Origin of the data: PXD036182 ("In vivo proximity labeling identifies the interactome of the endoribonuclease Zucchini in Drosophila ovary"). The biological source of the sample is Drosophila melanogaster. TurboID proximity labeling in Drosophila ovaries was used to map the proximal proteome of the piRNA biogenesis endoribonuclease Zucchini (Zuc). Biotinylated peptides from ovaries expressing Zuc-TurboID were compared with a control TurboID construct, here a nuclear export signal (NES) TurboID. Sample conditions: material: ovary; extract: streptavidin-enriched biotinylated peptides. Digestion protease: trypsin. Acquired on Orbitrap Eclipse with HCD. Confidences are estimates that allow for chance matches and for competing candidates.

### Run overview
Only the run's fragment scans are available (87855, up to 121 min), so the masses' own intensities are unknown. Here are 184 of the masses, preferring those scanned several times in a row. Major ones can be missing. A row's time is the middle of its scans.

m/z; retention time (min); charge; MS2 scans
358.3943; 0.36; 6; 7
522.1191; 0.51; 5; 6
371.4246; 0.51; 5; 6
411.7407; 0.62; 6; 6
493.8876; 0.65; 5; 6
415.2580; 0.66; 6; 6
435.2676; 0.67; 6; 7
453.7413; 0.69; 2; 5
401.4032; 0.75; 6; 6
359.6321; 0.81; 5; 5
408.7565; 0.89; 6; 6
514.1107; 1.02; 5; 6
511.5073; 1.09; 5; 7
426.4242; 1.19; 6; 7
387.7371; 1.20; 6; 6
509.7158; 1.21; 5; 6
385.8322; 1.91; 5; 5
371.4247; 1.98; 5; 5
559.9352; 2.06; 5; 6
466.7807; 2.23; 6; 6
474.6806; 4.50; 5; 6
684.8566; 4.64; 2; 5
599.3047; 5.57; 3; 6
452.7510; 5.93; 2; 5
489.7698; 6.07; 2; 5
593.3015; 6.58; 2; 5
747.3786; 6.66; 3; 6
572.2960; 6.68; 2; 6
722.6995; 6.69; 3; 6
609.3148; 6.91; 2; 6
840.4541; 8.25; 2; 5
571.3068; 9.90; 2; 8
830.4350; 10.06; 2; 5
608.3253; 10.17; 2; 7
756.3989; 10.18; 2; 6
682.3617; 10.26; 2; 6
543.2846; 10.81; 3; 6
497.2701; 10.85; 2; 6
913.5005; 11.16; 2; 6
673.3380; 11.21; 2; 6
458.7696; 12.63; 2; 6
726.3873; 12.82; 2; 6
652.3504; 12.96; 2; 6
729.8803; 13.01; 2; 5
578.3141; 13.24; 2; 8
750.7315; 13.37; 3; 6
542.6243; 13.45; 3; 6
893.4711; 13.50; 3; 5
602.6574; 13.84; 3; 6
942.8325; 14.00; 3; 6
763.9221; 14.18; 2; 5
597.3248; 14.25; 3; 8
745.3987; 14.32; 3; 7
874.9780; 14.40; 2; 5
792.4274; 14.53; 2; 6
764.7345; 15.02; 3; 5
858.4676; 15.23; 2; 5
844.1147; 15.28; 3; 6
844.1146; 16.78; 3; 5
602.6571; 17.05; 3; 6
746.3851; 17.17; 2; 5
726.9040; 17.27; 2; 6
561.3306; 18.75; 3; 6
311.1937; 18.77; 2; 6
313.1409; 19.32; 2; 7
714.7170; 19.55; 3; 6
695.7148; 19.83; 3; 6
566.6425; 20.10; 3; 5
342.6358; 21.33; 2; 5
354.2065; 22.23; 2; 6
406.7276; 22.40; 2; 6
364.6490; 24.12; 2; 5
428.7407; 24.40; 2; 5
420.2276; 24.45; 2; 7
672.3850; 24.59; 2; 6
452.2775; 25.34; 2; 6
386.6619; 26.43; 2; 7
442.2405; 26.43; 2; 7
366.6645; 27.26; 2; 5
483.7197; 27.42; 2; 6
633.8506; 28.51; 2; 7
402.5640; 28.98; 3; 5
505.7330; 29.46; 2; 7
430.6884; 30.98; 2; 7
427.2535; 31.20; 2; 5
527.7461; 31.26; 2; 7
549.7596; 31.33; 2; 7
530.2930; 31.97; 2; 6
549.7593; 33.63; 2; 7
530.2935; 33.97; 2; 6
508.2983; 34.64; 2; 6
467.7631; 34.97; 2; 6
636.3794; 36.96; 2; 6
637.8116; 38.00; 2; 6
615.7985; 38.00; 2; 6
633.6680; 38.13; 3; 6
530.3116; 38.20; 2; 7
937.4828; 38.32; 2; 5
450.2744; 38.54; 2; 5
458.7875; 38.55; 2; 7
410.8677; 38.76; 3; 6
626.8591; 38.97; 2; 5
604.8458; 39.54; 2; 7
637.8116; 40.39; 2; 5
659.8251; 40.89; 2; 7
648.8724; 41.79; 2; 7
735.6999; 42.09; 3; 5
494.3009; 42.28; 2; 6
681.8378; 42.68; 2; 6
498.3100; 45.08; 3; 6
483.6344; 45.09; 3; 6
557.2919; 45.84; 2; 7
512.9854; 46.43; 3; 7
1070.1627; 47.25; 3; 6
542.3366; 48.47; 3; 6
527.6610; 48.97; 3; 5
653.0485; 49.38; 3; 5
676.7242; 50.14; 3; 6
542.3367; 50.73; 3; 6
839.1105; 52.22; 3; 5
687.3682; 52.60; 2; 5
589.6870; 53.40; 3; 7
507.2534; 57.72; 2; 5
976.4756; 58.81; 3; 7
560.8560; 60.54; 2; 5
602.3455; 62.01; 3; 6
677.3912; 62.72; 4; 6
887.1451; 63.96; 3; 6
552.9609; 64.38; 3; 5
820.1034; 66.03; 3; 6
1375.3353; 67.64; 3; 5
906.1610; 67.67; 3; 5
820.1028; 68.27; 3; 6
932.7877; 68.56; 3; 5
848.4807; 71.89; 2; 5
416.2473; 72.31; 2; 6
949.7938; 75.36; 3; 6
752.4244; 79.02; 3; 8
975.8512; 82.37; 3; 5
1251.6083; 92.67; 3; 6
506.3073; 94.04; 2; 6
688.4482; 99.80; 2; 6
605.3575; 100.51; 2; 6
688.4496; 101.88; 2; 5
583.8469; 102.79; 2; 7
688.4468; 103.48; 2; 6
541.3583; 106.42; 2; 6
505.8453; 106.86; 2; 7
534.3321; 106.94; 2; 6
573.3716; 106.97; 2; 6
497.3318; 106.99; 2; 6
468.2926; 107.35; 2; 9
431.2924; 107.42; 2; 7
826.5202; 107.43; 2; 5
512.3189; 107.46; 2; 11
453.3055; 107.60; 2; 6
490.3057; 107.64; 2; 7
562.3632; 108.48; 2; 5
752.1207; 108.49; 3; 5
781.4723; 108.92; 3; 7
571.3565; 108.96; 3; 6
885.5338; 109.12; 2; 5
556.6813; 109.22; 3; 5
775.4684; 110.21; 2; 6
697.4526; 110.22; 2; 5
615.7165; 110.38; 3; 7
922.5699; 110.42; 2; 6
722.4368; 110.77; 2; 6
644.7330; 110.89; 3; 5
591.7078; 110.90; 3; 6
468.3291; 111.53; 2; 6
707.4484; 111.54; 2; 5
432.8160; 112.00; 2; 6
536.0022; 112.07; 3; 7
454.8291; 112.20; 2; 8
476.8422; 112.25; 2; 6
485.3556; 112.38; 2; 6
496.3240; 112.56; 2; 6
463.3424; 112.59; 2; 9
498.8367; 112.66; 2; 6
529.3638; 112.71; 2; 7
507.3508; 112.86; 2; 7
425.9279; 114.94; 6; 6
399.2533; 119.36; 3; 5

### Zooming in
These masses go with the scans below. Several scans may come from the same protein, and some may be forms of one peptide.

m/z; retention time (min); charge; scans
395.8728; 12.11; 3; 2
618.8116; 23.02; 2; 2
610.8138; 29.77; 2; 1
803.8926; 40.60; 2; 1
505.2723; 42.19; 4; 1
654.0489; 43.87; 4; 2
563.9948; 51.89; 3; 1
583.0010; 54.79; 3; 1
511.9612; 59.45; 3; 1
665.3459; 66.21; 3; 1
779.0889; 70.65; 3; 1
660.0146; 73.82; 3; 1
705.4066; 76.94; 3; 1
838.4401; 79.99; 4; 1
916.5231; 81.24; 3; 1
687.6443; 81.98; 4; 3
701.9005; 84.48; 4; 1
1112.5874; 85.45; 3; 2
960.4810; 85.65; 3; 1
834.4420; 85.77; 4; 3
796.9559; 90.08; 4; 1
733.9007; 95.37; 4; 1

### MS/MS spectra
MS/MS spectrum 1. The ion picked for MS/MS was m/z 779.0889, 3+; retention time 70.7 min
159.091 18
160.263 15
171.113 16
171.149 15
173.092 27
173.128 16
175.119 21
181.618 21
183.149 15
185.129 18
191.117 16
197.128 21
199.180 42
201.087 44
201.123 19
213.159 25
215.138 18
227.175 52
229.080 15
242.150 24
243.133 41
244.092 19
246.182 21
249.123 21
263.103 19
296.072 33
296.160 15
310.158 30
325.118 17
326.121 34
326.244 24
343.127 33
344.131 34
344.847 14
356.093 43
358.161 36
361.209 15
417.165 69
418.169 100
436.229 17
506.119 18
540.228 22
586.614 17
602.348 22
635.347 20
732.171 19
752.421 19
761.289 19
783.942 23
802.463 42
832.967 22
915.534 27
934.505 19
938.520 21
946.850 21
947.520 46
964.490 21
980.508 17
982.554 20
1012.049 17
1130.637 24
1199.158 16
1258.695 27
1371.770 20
What each peak is: 173.09 (a2), 201.09 (b2), 246.18 (y2), 296.16 (b3-18), 358.16 (LED internal), 361.21 (y3), 436.23 (GHLQ internal), 540.23 (b5-18), 602.35 (y5), 802.46 (y7), 832.97 (y15(2+)), 915.53 (y8), 938.52 (y17-17(2+)), 964.49 (b9), 1130.64 (y10), 1258.70 (y11), 1371.77 (y12)
Possible identities:
- EALEDIVGHLQSQLSIQLDVK: 0.99
From: T-complex protein 1 subunit gamma (CCT3, P48605)

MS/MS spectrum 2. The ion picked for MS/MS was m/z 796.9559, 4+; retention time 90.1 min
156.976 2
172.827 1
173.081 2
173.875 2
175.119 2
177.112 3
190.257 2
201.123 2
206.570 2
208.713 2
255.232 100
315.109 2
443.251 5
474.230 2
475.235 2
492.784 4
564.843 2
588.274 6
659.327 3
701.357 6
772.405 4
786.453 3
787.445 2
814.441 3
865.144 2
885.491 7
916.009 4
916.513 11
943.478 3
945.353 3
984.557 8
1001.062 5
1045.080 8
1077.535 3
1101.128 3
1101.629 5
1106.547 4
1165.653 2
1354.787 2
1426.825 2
What each peak is: 443.25 (b7(2+)), 492.78 (b8(2+)), 659.33 (b5), 772.41 (b6), 885.49 (b7), 916.01 (y16(2+)), 984.56 (b8), 1001.06 (y18(2+)), 1101.13 (y20(2+)), 1101.63 (y20(2+) isotope), 1354.79 (b12)
Possible identities:
- NYRPQILVLSGLPNTRPVLVDLAYMLTK: 0.60
- another sequence or form: 0.40
From: Sodium chloride cotransporter 69, isoform E (Ncc69, M9PI37), if the peptide is right

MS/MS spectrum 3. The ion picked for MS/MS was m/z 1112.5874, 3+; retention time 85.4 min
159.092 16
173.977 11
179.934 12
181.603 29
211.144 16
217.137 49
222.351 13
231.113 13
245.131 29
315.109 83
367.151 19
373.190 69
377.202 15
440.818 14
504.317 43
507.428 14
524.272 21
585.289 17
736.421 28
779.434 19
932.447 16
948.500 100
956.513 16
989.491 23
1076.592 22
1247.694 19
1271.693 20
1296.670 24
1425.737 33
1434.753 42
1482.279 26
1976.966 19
What each peak is: 217.14 (a2), 245.13 (b2), 373.19 (b3), 377.20 (y3), 524.27 (y4), 736.42 (y6), 948.50 (y8), 1076.59 (y9)
Possible identities:
- MLQIEEEFVQRIC[+57.0215]ADIIAVKPDLVFTEK selected as M+1: 0.65
- MLQIEEEFVQ[+0.9840]RIC[+57.0215]ADIIAVKPDLVFTEK: 0.25
Deamidation and a 13C precursor both add about 1 Da.
From: T-complex protein 1 subunit gamma (CCT3, P48605)

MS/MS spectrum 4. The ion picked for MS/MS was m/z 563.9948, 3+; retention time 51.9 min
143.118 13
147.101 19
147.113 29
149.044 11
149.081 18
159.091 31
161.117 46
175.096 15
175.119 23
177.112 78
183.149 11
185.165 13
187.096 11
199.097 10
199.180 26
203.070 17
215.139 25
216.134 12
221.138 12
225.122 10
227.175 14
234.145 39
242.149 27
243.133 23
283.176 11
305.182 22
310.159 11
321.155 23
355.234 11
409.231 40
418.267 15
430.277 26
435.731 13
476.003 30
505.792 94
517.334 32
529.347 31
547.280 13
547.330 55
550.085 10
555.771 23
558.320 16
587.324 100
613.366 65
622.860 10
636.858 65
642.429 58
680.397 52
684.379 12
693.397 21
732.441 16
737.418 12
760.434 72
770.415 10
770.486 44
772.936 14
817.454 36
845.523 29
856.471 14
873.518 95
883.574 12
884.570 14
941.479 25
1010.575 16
What each peak is: 147.11 (y1), 215.14 (LT internal), 216.13 (y2-18), 225.12 (IE-18 internal), 234.15 (y2), 243.13 (IE internal), 305.18 (y3), 409.23 (y7(2+)), 418.27 (y4), 505.79 (b8(2+)), 517.33 (y5), 558.32 (prec-17(3+)), 587.32 (b9(2+)), 613.37 (b5), 636.86 (b10(2+)), 680.40 (y6), 693.40 (b11(2+)), 732.44 (a6), 760.43 (b6), 817.45 (y7), 845.52 (a7), 873.52 (b7), 1010.58 (b8)
Possible identities:
- RLTIEFLHYVIASK: 0.99
From: Pescadillo homolog (CG4364, Q9VL96)

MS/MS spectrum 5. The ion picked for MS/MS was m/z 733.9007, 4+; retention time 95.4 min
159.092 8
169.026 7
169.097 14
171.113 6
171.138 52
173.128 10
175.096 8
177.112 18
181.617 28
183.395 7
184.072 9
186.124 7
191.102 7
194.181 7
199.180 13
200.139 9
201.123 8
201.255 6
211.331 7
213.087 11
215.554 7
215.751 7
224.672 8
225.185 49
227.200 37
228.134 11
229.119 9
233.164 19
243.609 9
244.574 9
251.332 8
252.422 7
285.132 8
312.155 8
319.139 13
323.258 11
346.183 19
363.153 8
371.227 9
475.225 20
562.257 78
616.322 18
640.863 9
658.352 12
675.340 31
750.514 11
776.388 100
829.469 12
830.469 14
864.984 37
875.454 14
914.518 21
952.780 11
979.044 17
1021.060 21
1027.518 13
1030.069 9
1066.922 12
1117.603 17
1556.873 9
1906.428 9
What each peak is: 159.09 (immonium W), 171.11 (IG internal), 173.13 (TV-28 internal), 186.12 (GK internal), 201.12 (TV internal), 229.12 (DL internal), 233.16 (a2), 346.18 (y3), 475.23 (y4), 562.26 (y5), 675.34 (y6), 776.39 (y7), 829.47 (b15(2+)), 864.98 (b16(2+)), 875.45 (y8), 914.52 (b17(2+)), 979.04 (b18(2+)), 1021.06 (b19-17(2+)), 1117.60 (b10)
Possible identities:
- FIGKWSDLAVKIALDAVETVTLSENGR: 0.90
From: T-complex protein 1 subunit gamma (CCT3, P48605)

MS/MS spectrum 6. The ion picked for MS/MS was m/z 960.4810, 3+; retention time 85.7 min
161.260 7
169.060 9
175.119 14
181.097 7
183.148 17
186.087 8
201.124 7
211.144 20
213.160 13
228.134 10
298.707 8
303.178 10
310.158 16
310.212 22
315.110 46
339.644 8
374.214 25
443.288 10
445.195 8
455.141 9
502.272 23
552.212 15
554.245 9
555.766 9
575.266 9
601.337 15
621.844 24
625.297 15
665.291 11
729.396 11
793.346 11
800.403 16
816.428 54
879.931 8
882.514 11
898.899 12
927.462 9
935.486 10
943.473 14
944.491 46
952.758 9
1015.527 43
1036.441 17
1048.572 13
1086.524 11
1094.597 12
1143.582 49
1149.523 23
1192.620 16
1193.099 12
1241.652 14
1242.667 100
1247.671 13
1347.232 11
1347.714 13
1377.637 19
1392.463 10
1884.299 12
What each peak is: 175.12 (y1), 213.16 (IV internal), 228.13 (VQ internal), 303.18 (y2), 374.21 (y3), 502.27 (y4), 552.21 (b4), 601.34 (y5), 665.29 (b5), 729.40 (y6), 816.43 (y7), 927.46 (y8-17), 944.49 (y8), 1015.53 (y9), 1036.44 (b8), 1143.58 (y10), 1149.52 (b9), 1377.64 (b11)
Possible identities:
- IYDC[+57.0215]LQQDIVEFIVQAQSQVQAQR: 0.99
From: Cullin-5 (Cul5, Q9VAQ0)

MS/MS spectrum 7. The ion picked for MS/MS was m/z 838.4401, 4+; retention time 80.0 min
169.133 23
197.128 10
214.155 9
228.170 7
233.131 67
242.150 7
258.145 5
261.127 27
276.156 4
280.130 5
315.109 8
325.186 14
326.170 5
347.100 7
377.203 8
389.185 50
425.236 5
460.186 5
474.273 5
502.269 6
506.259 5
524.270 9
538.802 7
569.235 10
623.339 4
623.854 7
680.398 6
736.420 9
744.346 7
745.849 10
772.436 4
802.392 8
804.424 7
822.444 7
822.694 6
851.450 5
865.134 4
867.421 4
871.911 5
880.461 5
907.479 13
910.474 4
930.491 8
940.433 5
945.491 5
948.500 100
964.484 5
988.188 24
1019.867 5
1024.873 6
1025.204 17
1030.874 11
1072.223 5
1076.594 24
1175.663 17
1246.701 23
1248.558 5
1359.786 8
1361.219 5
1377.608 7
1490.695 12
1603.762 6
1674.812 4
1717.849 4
What each peak is: 197.13 (b2-64), 214.16 (LQ-28 internal), 228.17 (VK internal), 233.13 (a2), 242.15 (LQ internal), 258.15 (y2-18), 261.13 (b2), 276.16 (y2), 325.19 (b3-64), 326.17 (PDL internal), 347.10 (C[+57.0215]AD internal), 377.20 (y3), 389.19 (b3), 425.24 (PDLV internal), 460.19 (IC[+57.0215]AD internal), 474.27 (a4), 502.27 (b4), 506.26 (y4-18), 524.27 (y4), 538.80 (y9(2+)), 623.34 (y5), 623.85 (y11(2+)), 680.40 (y12(2+)), 736.42 (y6), 772.44 (y20(3+)), 822.44 (prec-64(4+)), 822.69 (prec-64(4+) isotope), 851.45 (y7), 907.48 (y23(3+)), 930.49 (y8-18), 948.50 (y8), 988.19 (y25(3+)), 1030.87 (y26(3+)), 1076.59 (y9), 1175.66 (y10), 1246.70 (y11), 1359.79 (y12)
Possible identities:
- M[+15.9949]LQIEEEFVQRIC[+57.0215]ADIIAVKPDLVFTEK: 0.99
From: T-complex protein 1 subunit gamma (CCT3, P48605)

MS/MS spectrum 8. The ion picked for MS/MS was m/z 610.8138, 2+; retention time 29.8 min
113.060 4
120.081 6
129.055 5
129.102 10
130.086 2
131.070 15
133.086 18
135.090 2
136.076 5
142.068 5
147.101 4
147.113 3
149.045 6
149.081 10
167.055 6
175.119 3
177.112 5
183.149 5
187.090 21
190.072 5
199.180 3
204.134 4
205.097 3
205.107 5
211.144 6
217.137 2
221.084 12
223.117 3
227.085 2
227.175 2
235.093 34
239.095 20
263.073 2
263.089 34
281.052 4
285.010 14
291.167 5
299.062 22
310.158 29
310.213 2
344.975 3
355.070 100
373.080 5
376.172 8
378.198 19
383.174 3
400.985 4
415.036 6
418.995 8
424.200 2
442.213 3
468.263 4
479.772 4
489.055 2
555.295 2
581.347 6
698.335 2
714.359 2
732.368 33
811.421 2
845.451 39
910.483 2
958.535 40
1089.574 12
What each peak is: 129.10 (y1-18), 130.09 (y1-17), 147.11 (y1), 204.13 (y2), 235.09 (a2), 263.09 (b2), 291.17 (y3), 376.17 (b3), 378.20 (y4), 479.77 (y7(2+)), 555.30 (LK[+226.0776]S internal), 581.35 (ILK[+226.0776] internal), 714.36 (y5-18), 732.37 (y5), 845.45 (y6), 958.54 (y7), 1089.57 (y8)
Possible identities:
- MMILK[+226.0776]SSGK: 0.90
From: Ribosome quality control complex subunit NEMF homolog (Clbn, Q9VBX1)

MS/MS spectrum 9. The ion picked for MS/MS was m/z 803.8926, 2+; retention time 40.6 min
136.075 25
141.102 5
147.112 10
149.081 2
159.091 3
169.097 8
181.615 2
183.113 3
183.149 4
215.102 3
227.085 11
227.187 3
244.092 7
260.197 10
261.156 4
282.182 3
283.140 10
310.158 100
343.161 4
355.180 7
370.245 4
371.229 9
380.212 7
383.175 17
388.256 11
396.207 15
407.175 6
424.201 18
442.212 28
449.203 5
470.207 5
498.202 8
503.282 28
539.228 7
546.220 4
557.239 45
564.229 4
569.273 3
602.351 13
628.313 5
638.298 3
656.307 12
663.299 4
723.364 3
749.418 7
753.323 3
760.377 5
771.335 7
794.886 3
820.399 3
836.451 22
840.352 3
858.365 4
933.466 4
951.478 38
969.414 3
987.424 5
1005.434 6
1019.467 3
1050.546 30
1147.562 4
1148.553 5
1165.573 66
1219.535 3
What each peak is: 147.11 (y1), 215.10 (DV internal), 244.09 (DQ internal), 260.20 (y2), 343.16 (VDQ internal), 370.25 (y3-18), 371.23 (y3-17), 388.26 (y3), 424.20 (b2-18), 442.21 (b2), 449.20 (VDSF internal), 470.21 (K[+226.0776]D internal), 503.28 (y4), 539.23 (b3-18), 557.24 (b3), 569.27 (K[+226.0776]DV internal), 602.35 (y5), 628.31 (a4), 638.30 (b4-18), 656.31 (b4), 749.42 (y6), 753.32 (b5-18), 760.38 (y11(2+)), 771.34 (b5), 794.89 (prec-18(2+)), 836.45 (y7), 840.35 (b6-18), 858.37 (b6), 933.47 (y8-18), 951.48 (y8), 987.42 (b7-18), 1005.43 (b7), 1050.55 (y9), 1147.56 (y10-18), 1148.55 (y10-17), 1165.57 (y10), 1219.54 (b9)
Possible identities:
- SK[+226.0776]DVDSFVDQLK: 0.90
From: Coatomer subunit delta (deltaCOP, Q9W555)

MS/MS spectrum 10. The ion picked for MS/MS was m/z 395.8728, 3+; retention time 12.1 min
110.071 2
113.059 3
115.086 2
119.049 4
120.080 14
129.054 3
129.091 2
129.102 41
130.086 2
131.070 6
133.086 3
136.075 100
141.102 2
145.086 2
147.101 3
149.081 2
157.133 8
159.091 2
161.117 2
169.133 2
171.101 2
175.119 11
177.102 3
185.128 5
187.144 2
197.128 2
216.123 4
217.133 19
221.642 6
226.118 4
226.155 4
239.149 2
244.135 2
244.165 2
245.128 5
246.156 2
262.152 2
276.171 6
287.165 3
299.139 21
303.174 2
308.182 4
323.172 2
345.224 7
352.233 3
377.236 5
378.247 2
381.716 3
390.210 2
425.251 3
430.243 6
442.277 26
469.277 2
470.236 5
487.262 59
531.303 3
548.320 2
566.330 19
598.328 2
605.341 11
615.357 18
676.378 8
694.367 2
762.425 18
What each peak is: 120.08 (immonium F), 136.08 (immonium Y), 175.12 (y1), 217.13 (PF-28 internal), 226.12 (PQ internal), 226.16 (KP internal), 244.14 (y4(2+)), 245.13 (PF internal), 262.15 (y2), 276.17 (FK internal), 287.17 (y7(3+)), 299.14 (a2), 308.18 (y5(2+)), 381.72 (y6(2+)), 390.21 (y3), 430.24 (y7(2+)), 470.24 (y4-17), 487.26 (y4), 598.33 (y5-17), 615.36 (y5), 762.43 (y6)
Possible identities:
- YYPFKPQSR: 0.99
From: Pescadillo homolog (CG4364, Q9VL96)

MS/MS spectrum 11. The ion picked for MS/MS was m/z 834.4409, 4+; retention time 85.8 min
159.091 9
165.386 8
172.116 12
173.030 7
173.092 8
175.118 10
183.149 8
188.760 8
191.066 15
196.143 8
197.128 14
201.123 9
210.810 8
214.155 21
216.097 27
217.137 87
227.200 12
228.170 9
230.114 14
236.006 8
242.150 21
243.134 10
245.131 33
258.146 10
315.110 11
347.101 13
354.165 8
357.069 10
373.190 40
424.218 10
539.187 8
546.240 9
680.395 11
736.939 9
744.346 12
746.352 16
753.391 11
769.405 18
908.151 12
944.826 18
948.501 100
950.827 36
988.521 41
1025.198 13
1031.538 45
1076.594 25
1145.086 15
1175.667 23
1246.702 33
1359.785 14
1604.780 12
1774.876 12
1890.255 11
Relative to scan 7, this peptide measures about 16.00 Da lighter. The peaks in common include that scan's y8, y9, y10, y11, y12 and y12(2+). Shifted by that mass: that scan's b2 to 245.13, b3 to 373.19.
What each peak is: 214.16 (LQ-28 internal), 217.14 (a2), 228.17 (VK internal), 242.15 (LQ internal), 243.13 (IE internal), 245.13 (b2), 258.15 (y2-18), 347.10 (C[+57.0215]AD internal), 373.19 (b3), 680.40 (y12(2+)), 736.94 (y13(2+)), 948.50 (y8), 1076.59 (y9), 1175.67 (y10), 1246.70 (y11), 1359.79 (y12)
Possible identities:
- MLQIEEEFVQRIC[+57.0215]ADIIAVKPDLVFTEK: 0.90
From: T-complex protein 1 subunit gamma (CCT3, P48605)

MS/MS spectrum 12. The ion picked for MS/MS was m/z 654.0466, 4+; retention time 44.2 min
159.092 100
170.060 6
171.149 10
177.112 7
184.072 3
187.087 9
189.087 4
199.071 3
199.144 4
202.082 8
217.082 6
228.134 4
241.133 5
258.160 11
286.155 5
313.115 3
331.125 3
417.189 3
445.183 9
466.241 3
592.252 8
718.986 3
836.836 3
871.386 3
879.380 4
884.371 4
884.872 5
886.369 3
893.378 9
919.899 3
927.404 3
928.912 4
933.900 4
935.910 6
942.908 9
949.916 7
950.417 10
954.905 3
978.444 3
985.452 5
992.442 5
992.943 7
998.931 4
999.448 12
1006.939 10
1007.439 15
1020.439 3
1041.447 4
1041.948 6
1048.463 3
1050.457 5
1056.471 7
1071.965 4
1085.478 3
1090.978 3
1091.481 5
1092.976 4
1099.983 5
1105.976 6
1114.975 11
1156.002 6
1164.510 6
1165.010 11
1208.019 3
What each peak is: none
Possible identities: no reliable match

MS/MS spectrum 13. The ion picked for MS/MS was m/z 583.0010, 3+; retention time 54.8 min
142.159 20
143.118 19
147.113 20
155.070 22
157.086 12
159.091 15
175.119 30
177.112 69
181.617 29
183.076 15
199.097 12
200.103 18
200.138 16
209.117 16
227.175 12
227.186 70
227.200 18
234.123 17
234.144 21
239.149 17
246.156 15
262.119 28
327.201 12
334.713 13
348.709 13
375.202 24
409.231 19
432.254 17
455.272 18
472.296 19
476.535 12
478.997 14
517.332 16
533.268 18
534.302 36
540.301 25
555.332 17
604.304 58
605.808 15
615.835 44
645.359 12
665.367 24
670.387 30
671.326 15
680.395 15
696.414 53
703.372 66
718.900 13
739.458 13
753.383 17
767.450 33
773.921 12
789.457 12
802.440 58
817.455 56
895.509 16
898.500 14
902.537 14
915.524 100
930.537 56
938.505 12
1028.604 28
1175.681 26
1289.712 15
Against scan 4, the neutral mass is about 57.02 Da heavier. The peaks in common include scan 4's y1, y2, y5 and y6. Moved by the same mass, divided by the ion's charge: scan 4's b5 to 670.39, b6 to 817.46, b7 to 930.54, b8(2+) to 534.30, b9(2+) to 615.84.
What each peak is: 147.11 (y1), 234.14 (y2), 409.23 (b6(2+)), 517.33 (y5), 534.30 (b8(2+)), 615.84 (b9(2+)), 665.37 (b10(2+)), 670.39 (b5), 680.40 (y6), 789.46 (a6), 817.46 (b6), 930.54 (b7)
Possible identities:
- [+57.0215]-RLTIEFLHYVIASK: 0.50
- RLTIE[+57.0215]FLHYVIASK: 0.05
- another sequence or form: 0.45
The peaks do not settle the modification site.
From: Pescadillo homolog (CG4364, Q9VL96), if the peptide is right

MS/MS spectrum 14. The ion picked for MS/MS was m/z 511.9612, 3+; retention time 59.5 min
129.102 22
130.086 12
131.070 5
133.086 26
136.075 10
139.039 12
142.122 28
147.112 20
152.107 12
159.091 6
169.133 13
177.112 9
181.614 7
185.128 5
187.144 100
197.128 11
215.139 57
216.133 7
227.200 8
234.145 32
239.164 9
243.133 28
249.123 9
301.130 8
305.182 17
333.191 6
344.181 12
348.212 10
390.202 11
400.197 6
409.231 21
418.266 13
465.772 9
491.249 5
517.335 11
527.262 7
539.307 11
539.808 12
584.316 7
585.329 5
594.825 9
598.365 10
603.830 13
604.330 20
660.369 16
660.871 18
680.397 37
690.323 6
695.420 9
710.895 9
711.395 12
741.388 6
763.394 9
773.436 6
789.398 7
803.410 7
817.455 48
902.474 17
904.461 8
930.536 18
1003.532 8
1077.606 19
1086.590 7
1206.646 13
Compared with scan 4, the neutral mass is about 156.10 Da lighter. Recurring here: scan 4's y1, y2, y3, y4, y5, y6, y7 and y7(2+). Shifted by that mass: scan 4's b6 to 604.33 (b5 here).
What each peak is: 129.10 (y1-18), 130.09 (y1-17), 136.08 (immonium Y), 147.11 (y1), 185.13 (IA internal), 187.14 (a2), 197.13 (b2-18), 215.14 (b2), 216.13 (y2-18), 234.15 (y2), 243.13 (IE internal), 301.13 (HY internal), 305.18 (y3), 344.18 (TIE internal), 390.20 (IEF internal), 400.20 (HYV internal), 409.23 (y7(2+)), 418.27 (y4), 465.77 (y8(2+)), 491.25 (TIEF internal), 517.34 (y5), 527.26 (EFLH internal), 539.31 (y9(2+)), 539.81 (y9(2+) isotope), 594.83 (y10-18(2+)), 603.83 (y10(2+)), 604.33 (b5), 660.37 (y11(2+)), 660.87 (y11(2+) isotope), 680.40 (y6), 710.90 (y12(2+)), 711.40 (y12(2+) isotope), 817.46 (y7), 930.54 (y8), 1077.61 (y9), 1206.65 (y10)
Possible identities:
- LTIEFLHYVIASK: 0.99
From: Pescadillo homolog (CG4364, Q9VL96)

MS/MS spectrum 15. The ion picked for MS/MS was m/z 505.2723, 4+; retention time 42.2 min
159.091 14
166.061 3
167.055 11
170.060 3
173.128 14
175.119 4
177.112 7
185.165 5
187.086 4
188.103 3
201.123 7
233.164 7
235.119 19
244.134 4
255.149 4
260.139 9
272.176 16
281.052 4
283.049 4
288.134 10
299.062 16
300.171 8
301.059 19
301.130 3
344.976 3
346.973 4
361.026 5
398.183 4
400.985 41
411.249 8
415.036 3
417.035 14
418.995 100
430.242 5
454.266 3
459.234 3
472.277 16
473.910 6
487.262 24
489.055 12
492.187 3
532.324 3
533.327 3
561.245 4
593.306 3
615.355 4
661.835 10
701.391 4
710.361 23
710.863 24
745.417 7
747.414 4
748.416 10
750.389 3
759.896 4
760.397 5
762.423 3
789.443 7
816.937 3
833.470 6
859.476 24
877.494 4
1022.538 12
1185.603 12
Relative to scan 10, the neutral mass is about 832.46 Da heavier. Recurring here: that scan's y1, y4, y4(2+), y5, y6 and y7(2+).
What each peak is: 159.09 (immonium W), 173.13 (a2), 175.12 (y1), 201.12 (b2), 244.13 (y4(2+)), 398.18 (PHY internal), 430.24 (y7(2+)), 473.91 (y11(3+)), 487.26 (y4), 561.25 (PHYY internal), 593.31 (y9(2+)), 615.36 (y5), 661.84 (y10(2+)), 710.36 (y11(2+)), 710.86 (y11(2+) isotope), 759.90 (y12(2+)), 760.40 (y12(2+) isotope), 762.42 (y6), 833.47 (b7), 859.48 (y7), 1022.54 (y8), 1185.60 (y9)
Possible identities:
- VTWIVPHYYPFKPQSR: 0.99
From: Pescadillo homolog (CG4364, Q9VL96)

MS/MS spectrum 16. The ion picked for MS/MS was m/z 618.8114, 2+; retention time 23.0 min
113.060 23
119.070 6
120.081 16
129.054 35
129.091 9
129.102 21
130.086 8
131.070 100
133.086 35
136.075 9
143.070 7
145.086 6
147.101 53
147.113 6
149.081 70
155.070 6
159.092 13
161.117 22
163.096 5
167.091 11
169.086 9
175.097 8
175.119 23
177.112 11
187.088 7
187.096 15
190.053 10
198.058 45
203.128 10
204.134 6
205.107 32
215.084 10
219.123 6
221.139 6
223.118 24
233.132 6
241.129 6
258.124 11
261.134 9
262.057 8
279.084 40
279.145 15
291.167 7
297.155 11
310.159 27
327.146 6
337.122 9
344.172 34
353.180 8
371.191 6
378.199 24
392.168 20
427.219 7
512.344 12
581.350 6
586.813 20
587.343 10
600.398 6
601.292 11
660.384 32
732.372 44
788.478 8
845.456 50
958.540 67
Relative to scan 8, this peptide measures about 16.00 Da heavier. Recurring here: that scan's y1, y2, y3, y4, y5, y6 and y7. Shifted by that mass: scan 8's b2 to 279.08, b3 to 392.17.
What each peak is: 129.10 (y1-18), 130.09 (y1-17), 147.11 (y1), 204.13 (y2), 215.08 (b2-64), 279.08 (b2), 291.17 (y3), 378.20 (y4), 392.17 (b3), 581.35 (ILK[+226.0776] internal), 586.81 (prec-64(2+)), 732.37 (y5), 845.46 (y6), 958.54 (y7)
Possible identities:
- MM[+15.9949]ILK[+226.0776]SSGK: 0.65
- M[+15.9949]MILK[+226.0776]SSGK: 0.20
The peaks do not settle the modification site.
From: Ribosome quality control complex subunit NEMF homolog (Clbn, Q9VBX1)

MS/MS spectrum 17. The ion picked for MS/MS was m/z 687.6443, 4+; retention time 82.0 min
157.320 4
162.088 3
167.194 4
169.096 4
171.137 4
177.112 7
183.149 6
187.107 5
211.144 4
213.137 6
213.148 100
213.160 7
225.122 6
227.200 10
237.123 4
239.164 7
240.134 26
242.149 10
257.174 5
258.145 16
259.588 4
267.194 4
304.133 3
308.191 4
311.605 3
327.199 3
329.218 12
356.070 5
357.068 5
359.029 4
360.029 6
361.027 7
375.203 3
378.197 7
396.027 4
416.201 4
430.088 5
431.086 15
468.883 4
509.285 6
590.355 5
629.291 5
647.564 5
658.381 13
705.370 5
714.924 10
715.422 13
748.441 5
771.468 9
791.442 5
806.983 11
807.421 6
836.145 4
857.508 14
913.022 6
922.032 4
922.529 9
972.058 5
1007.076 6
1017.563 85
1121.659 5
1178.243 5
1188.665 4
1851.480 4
What each peak is: 225.12 (b2-17), 242.15 (b2), 378.20 (y4), 590.36 (y6), 658.38 (y12(2+)), 705.37 (y7), 714.92 (y13(2+)), 715.42 (y13(2+) isotope), 771.47 (y14(2+)), 806.98 (y15(2+)), 836.15 (y23(3+)), 857.51 (y16(2+)), 913.02 (y17-18(2+)), 922.03 (y17(2+)), 1007.08 (y19(2+)), 1121.66 (y21(2+))
Possible identities:
- LQTYKTAVETAILLLRIDDIVSGSK: 0.99
From: T-complex protein 1 subunit gamma (CCT3, P48605)

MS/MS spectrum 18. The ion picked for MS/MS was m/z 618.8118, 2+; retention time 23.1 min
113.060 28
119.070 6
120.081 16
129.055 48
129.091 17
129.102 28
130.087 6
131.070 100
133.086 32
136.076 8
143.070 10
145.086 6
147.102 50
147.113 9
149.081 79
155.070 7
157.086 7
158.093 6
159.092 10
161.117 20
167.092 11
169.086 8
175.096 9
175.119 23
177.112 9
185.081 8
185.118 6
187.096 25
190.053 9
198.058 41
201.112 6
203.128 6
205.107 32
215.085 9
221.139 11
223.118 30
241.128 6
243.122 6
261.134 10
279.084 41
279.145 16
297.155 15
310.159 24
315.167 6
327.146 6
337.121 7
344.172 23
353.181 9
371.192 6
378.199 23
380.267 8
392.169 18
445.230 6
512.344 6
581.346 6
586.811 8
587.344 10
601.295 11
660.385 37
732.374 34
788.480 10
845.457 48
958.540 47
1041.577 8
What each peak is: 129.10 (y1-18), 130.09 (y1-17), 147.11 (y1), 215.09 (b2-64), 279.08 (b2), 378.20 (y4), 392.17 (b3), 586.81 (prec-64(2+)), 732.37 (y5), 845.46 (y6), 958.54 (y7)
Possible identities:
- M[+15.9949]MILK[+226.0776]SSGK: 0.45
- MM[+15.9949]ILK[+226.0776]SSGK: 0.45
The peaks do not settle the modification site.
From: Ribosome quality control complex subunit NEMF homolog (Clbn, Q9VBX1)

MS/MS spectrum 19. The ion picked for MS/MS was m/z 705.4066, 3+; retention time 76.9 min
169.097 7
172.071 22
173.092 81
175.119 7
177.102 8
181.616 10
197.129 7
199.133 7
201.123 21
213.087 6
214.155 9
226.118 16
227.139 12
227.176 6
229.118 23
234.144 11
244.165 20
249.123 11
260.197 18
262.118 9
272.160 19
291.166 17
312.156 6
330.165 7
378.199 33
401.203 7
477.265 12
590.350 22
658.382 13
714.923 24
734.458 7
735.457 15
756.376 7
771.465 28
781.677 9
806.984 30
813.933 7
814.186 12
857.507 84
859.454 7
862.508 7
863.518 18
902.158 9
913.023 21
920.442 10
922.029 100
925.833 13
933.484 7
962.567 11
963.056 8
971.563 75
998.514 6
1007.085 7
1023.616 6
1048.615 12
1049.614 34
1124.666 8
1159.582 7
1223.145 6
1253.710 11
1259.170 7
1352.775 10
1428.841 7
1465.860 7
Relative to scan 17, the neutral mass is about 633.35 Da lighter. Recurring here: scan 17's y6, y12(2+), y13(2+), y14(2+), y15(2+), y16(2+), y17(2+) and y19(2+).
What each peak is: 173.09 (b2), 201.12 (VE-28 internal), 227.18 (IL internal), 229.12 (VE internal), 234.14 (y2), 244.17 (a3), 272.16 (b3), 291.17 (y3), 312.16 (VET-18 internal), 330.17 (VET internal), 378.20 (y4), 401.20 (b4), 477.27 (y5), 590.35 (y6), 658.38 (y12(2+)), 714.92 (y13(2+)), 771.47 (y14(2+)), 806.98 (y15(2+)), 857.51 (y16(2+)), 913.02 (y17-18(2+)), 922.03 (y17(2+)), 933.48 (y9), 962.57 (y18-18(2+)), 963.06 (y18-17(2+)), 971.56 (y18(2+)), 1007.09 (y19(2+)), 1428.84 (y13)
Possible identities:
- TAVETAILLLRIDDIVSGSK: 0.99
From: T-complex protein 1 subunit gamma (CCT3, P48605)

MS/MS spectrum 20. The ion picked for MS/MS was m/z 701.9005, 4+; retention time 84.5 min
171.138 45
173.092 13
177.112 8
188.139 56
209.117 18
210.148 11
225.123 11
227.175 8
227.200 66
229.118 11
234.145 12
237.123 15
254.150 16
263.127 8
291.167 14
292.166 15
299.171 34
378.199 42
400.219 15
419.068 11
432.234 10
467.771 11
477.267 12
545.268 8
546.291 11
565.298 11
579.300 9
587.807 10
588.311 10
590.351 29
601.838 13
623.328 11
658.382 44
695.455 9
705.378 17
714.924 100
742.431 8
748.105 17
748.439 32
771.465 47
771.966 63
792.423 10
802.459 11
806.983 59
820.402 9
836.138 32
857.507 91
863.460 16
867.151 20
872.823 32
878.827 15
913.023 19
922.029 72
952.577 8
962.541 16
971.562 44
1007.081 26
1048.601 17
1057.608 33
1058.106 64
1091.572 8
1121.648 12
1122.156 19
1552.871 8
Relative to scan 17, this peptide measures about 57.02 Da heavier. Recurring here: that scan's y13(2+), y14(2+), y15(2+), y16(2+), y17(2+), y19(2+), y21(2+) and y23(3+). Moved by the same mass: scan 17's b2 to 299.17.
What each peak is: 173.09 (TA internal), 227.18 (IL internal), 229.12 (VE internal), 234.15 (y2), 291.17 (y3), 292.17 (YK internal), 299.17 (b2), 378.20 (y4), 400.22 (b3), 432.23 (b7(2+)), 477.27 (y5), 545.27 (b4-18), 546.29 (b9(2+)), 587.81 (b10-18(2+)), 588.31 (b10-18(2+) isotope), 590.35 (y6), 601.84 (y11(2+)), 623.33 (b11-18(2+)), 658.38 (y12(2+)), 705.38 (y7), 714.92 (y13(2+)), 748.11 (y21(3+)), 748.44 (y21(3+) isotope), 771.47 (y14(2+)), 771.97 (y14(2+) isotope), 792.42 (b6), 802.46 (y22(3+)), 806.98 (y15(2+)), 820.40 (y8), 836.14 (y23(3+)), 857.51 (y16(2+)), 863.46 (b7), 878.83 (y24(3+)), 913.02 (y17-18(2+)), 922.03 (y17(2+)), 971.56 (y18(2+)), 1007.08 (y19(2+)), 1048.60 (y20-18(2+)), 1057.61 (y20(2+)), 1058.11 (y20(2+) isotope), 1091.57 (b9), 1121.65 (y21(2+)), 1122.16 (y21(2+) isotope)
Possible identities:
- [+57.0215]-LQTYKTAVETAILLLRIDDIVSGSK: 0.80
- another sequence or form: 0.20
From: T-complex protein 1 subunit gamma (CCT3, P48605), if the peptide is right

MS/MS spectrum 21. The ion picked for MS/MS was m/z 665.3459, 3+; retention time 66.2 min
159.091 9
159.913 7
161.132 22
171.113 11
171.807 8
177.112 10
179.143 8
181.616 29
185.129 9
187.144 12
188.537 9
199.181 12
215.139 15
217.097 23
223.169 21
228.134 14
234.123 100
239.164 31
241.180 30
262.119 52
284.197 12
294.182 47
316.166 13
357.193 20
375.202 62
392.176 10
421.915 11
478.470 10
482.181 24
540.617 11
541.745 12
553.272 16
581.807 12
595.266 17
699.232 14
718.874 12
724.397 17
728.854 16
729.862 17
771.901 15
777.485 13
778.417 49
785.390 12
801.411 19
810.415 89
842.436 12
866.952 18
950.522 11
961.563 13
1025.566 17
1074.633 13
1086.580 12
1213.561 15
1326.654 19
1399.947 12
What each peak is: 171.11 (GL internal), 187.14 (LT-28 internal), 215.14 (LT internal), 234.12 (a2), 262.12 (b2), 294.18 (y2), 357.19 (b3-18), 375.20 (b3), 482.18 (PSC[+57.0215]H internal), 540.62 (y14(3+)), 595.27 (PSC[+57.0215]HL internal), 777.49 (y7), 778.42 (y14-64(2+)), 801.41 (y14-18(2+)), 810.42 (y14(2+)), 866.95 (y15(2+)), 961.56 (y9-64), 1025.57 (y9)
Possible identities:
- NFLPSC[+57.0215]HLTM[+15.9949]GLSLLFK: 0.90
From: Ribosome quality control complex subunit NEMF homolog (Clbn, Q9VBX1)

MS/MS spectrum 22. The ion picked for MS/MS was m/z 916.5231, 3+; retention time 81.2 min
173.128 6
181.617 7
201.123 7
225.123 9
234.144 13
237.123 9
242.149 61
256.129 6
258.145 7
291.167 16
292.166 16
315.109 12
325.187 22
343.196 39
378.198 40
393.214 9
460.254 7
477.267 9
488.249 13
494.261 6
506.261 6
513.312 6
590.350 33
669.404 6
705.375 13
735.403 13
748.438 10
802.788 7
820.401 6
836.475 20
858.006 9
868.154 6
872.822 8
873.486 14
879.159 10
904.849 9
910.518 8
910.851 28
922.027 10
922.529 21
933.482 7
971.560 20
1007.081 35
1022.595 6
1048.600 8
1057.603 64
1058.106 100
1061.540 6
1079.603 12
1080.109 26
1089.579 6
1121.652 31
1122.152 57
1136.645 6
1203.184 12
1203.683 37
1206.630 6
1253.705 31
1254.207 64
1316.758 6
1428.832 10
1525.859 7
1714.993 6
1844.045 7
Same neutral mass as scan 17, in a different charge state. Recurring here: that scan's b2, y4, y6, y7, y17(2+), y19(2+) and y21(2+).
What each peak is: 225.12 (b2-17), 234.14 (y2), 242.15 (b2), 291.17 (y3), 292.17 (YK internal), 325.19 (b3-18), 343.20 (b3), 378.20 (y4), 393.21 (TYK internal), 477.27 (y5), 488.25 (b4-18), 494.26 (TYKT internal), 506.26 (b4), 590.35 (y6), 705.38 (y7), 735.40 (b6), 820.40 (y8), 910.52 (prec-18(3+)), 910.85 (prec-17(3+)), 922.03 (y17(2+)), 922.53 (y17(2+) isotope), 933.48 (y9), 971.56 (y18(2+)), 1007.08 (y19(2+)), 1048.60 (y20-18(2+)), 1057.60 (y20(2+)), 1058.11 (y20(2+) isotope), 1079.60 (b19(2+)), 1080.11 (b19(2+) isotope), 1089.58 (y10), 1121.65 (y21(2+)), 1122.15 (y21(2+) isotope), 1203.18 (y22(2+)), 1206.63 (b11), 1253.71 (y23(2+)), 1254.21 (y23(2+) isotope), 1428.83 (y13)
Possible identities:
- LQTYKTAVETAILLLRIDDIVSGSK: 0.99
From: T-complex protein 1 subunit gamma (CCT3, P48605)

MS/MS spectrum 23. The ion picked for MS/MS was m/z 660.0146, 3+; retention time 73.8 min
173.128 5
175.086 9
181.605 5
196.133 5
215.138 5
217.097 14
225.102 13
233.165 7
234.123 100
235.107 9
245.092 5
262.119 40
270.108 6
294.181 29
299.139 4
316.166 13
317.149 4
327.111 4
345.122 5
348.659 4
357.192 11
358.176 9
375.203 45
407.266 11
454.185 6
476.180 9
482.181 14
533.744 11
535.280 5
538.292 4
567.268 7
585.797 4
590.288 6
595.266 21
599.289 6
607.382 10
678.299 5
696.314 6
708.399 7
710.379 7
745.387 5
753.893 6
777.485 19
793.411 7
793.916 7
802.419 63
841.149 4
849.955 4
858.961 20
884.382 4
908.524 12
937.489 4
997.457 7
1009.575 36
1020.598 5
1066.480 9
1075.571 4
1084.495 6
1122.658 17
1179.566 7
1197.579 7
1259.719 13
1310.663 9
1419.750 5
Relative to scan 21, the neutral mass is about 15.99 Da lighter. The peaks in common include that scan's b2, b3, y2 and y7. Moved by the same mass, divided by the ion's charge: scan 21's y9 to 1009.58, y14(2+) to 802.42, y14(3+) to 535.28, y15(2+) to 858.96.
What each peak is: 215.14 (LT internal), 234.12 (a2), 245.09 (b2-17), 262.12 (b2), 294.18 (y2), 327.11 (PSC[+57.0215]-18 internal), 345.12 (PSC[+57.0215] internal), 357.19 (b3-18), 358.18 (b3-17), 375.20 (b3), 407.27 (y3), 482.18 (PSC[+57.0215]H internal), 535.28 (y14(3+)), 595.27 (PSC[+57.0215]HL internal), 607.38 (y5), 696.31 (PSC[+57.0215]HLT internal), 710.38 (y12(2+)), 745.39 (y13-17(2+)), 753.89 (y13(2+)), 777.49 (y7), 793.41 (y14-18(2+)), 793.92 (y14-18(2+) isotope), 802.42 (y14(2+)), 849.96 (y15-18(2+)), 858.96 (y15(2+)), 908.52 (y8), 1009.58 (y9), 1122.66 (y10), 1259.72 (y11), 1419.75 (y12)
Possible identities:
- NFLPSC[+57.0215]HLTMGLSLLFK: 0.99
From: Ribosome quality control complex subunit NEMF homolog (Clbn, Q9VBX1)

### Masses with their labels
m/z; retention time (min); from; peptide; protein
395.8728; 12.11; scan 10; YYPFKPQSR; CG4364
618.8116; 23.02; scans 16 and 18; MM[+15.9949]ILK[+226.0776]SSGK (site uncertain); Clbn
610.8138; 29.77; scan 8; MMILK[+226.0776]SSGK; Clbn
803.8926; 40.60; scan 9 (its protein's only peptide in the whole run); SK[+226.0776]DVDSFVDQLK; deltaCOP (rests on one peptide)
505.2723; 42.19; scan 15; VTWIVPHYYPFKPQSR; CG4364
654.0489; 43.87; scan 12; unknown; -
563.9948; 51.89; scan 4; RLTIEFLHYVIASK; CG4364
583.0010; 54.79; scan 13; [+57.0215]-RLTIEFLHYVIASK (uncertain); CG4364, if the peptide is right
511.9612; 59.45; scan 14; LTIEFLHYVIASK; CG4364
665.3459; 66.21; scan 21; NFLPSC[+57.0215]HLTM[+15.9949]GLSLLFK; Clbn
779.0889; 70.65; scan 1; EALEDIVGHLQSQLSIQLDVK; CCT3
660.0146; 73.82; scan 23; NFLPSC[+57.0215]HLTMGLSLLFK; Clbn
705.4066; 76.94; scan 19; TAVETAILLLRIDDIVSGSK; CCT3
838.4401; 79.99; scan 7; M[+15.9949]LQIEEEFVQRIC[+57.0215]ADIIAVKPDLVFTEK; CCT3
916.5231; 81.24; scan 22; LQTYKTAVETAILLLRIDDIVSGSK; CCT3
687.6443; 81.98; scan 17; LQTYKTAVETAILLLRIDDIVSGSK; CCT3
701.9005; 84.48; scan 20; [+57.0215]-LQTYKTAVETAILLLRIDDIVSGSK (uncertain); CCT3, if the peptide is right
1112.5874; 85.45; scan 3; MLQIEEEFVQRIC[+57.0215]ADIIAVKPDLVFTEK selected as M+1 (uncertain); CCT3
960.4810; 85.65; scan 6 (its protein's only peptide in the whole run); IYDC[+57.0215]LQQDIVEFIVQAQSQVQAQR; Cul5 (rests on one peptide)
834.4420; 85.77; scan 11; MLQIEEEFVQRIC[+57.0215]ADIIAVKPDLVFTEK; CCT3
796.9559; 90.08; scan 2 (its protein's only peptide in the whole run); NYRPQILVLSGLPNTRPVLVDLAYMLTK (uncertain); Ncc69, if the peptide is right (rests on one peptide)
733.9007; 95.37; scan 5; FIGKWSDLAVKIALDAVETVTLSENGR; CCT3

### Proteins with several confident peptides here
- Scans 1, 3, 5, 7, 11, 17, 19 and 22: 5 peptides of T-complex protein 1 subunit gamma (CCT3, P48605). These scans cover residues 129-149, 166-192, 269-296 and 502-526 of its 544 residues. Scan 20 may belong here too.
- Scans 4, 10, 14 and 15: 4 peptides of Pescadillo homolog (CG4364, Q9VL96). These scans cover residues 161-174 and 197-212 of its 627 residues. Scan 13 may belong here too.
- Scans 8, 16, 18, 21 and 23: 2 peptides of Ribosome quality control complex subunit NEMF homolog (Clbn, Q9VBX1). These scans cover residues 641-657 and 839-847 of its 992 residues.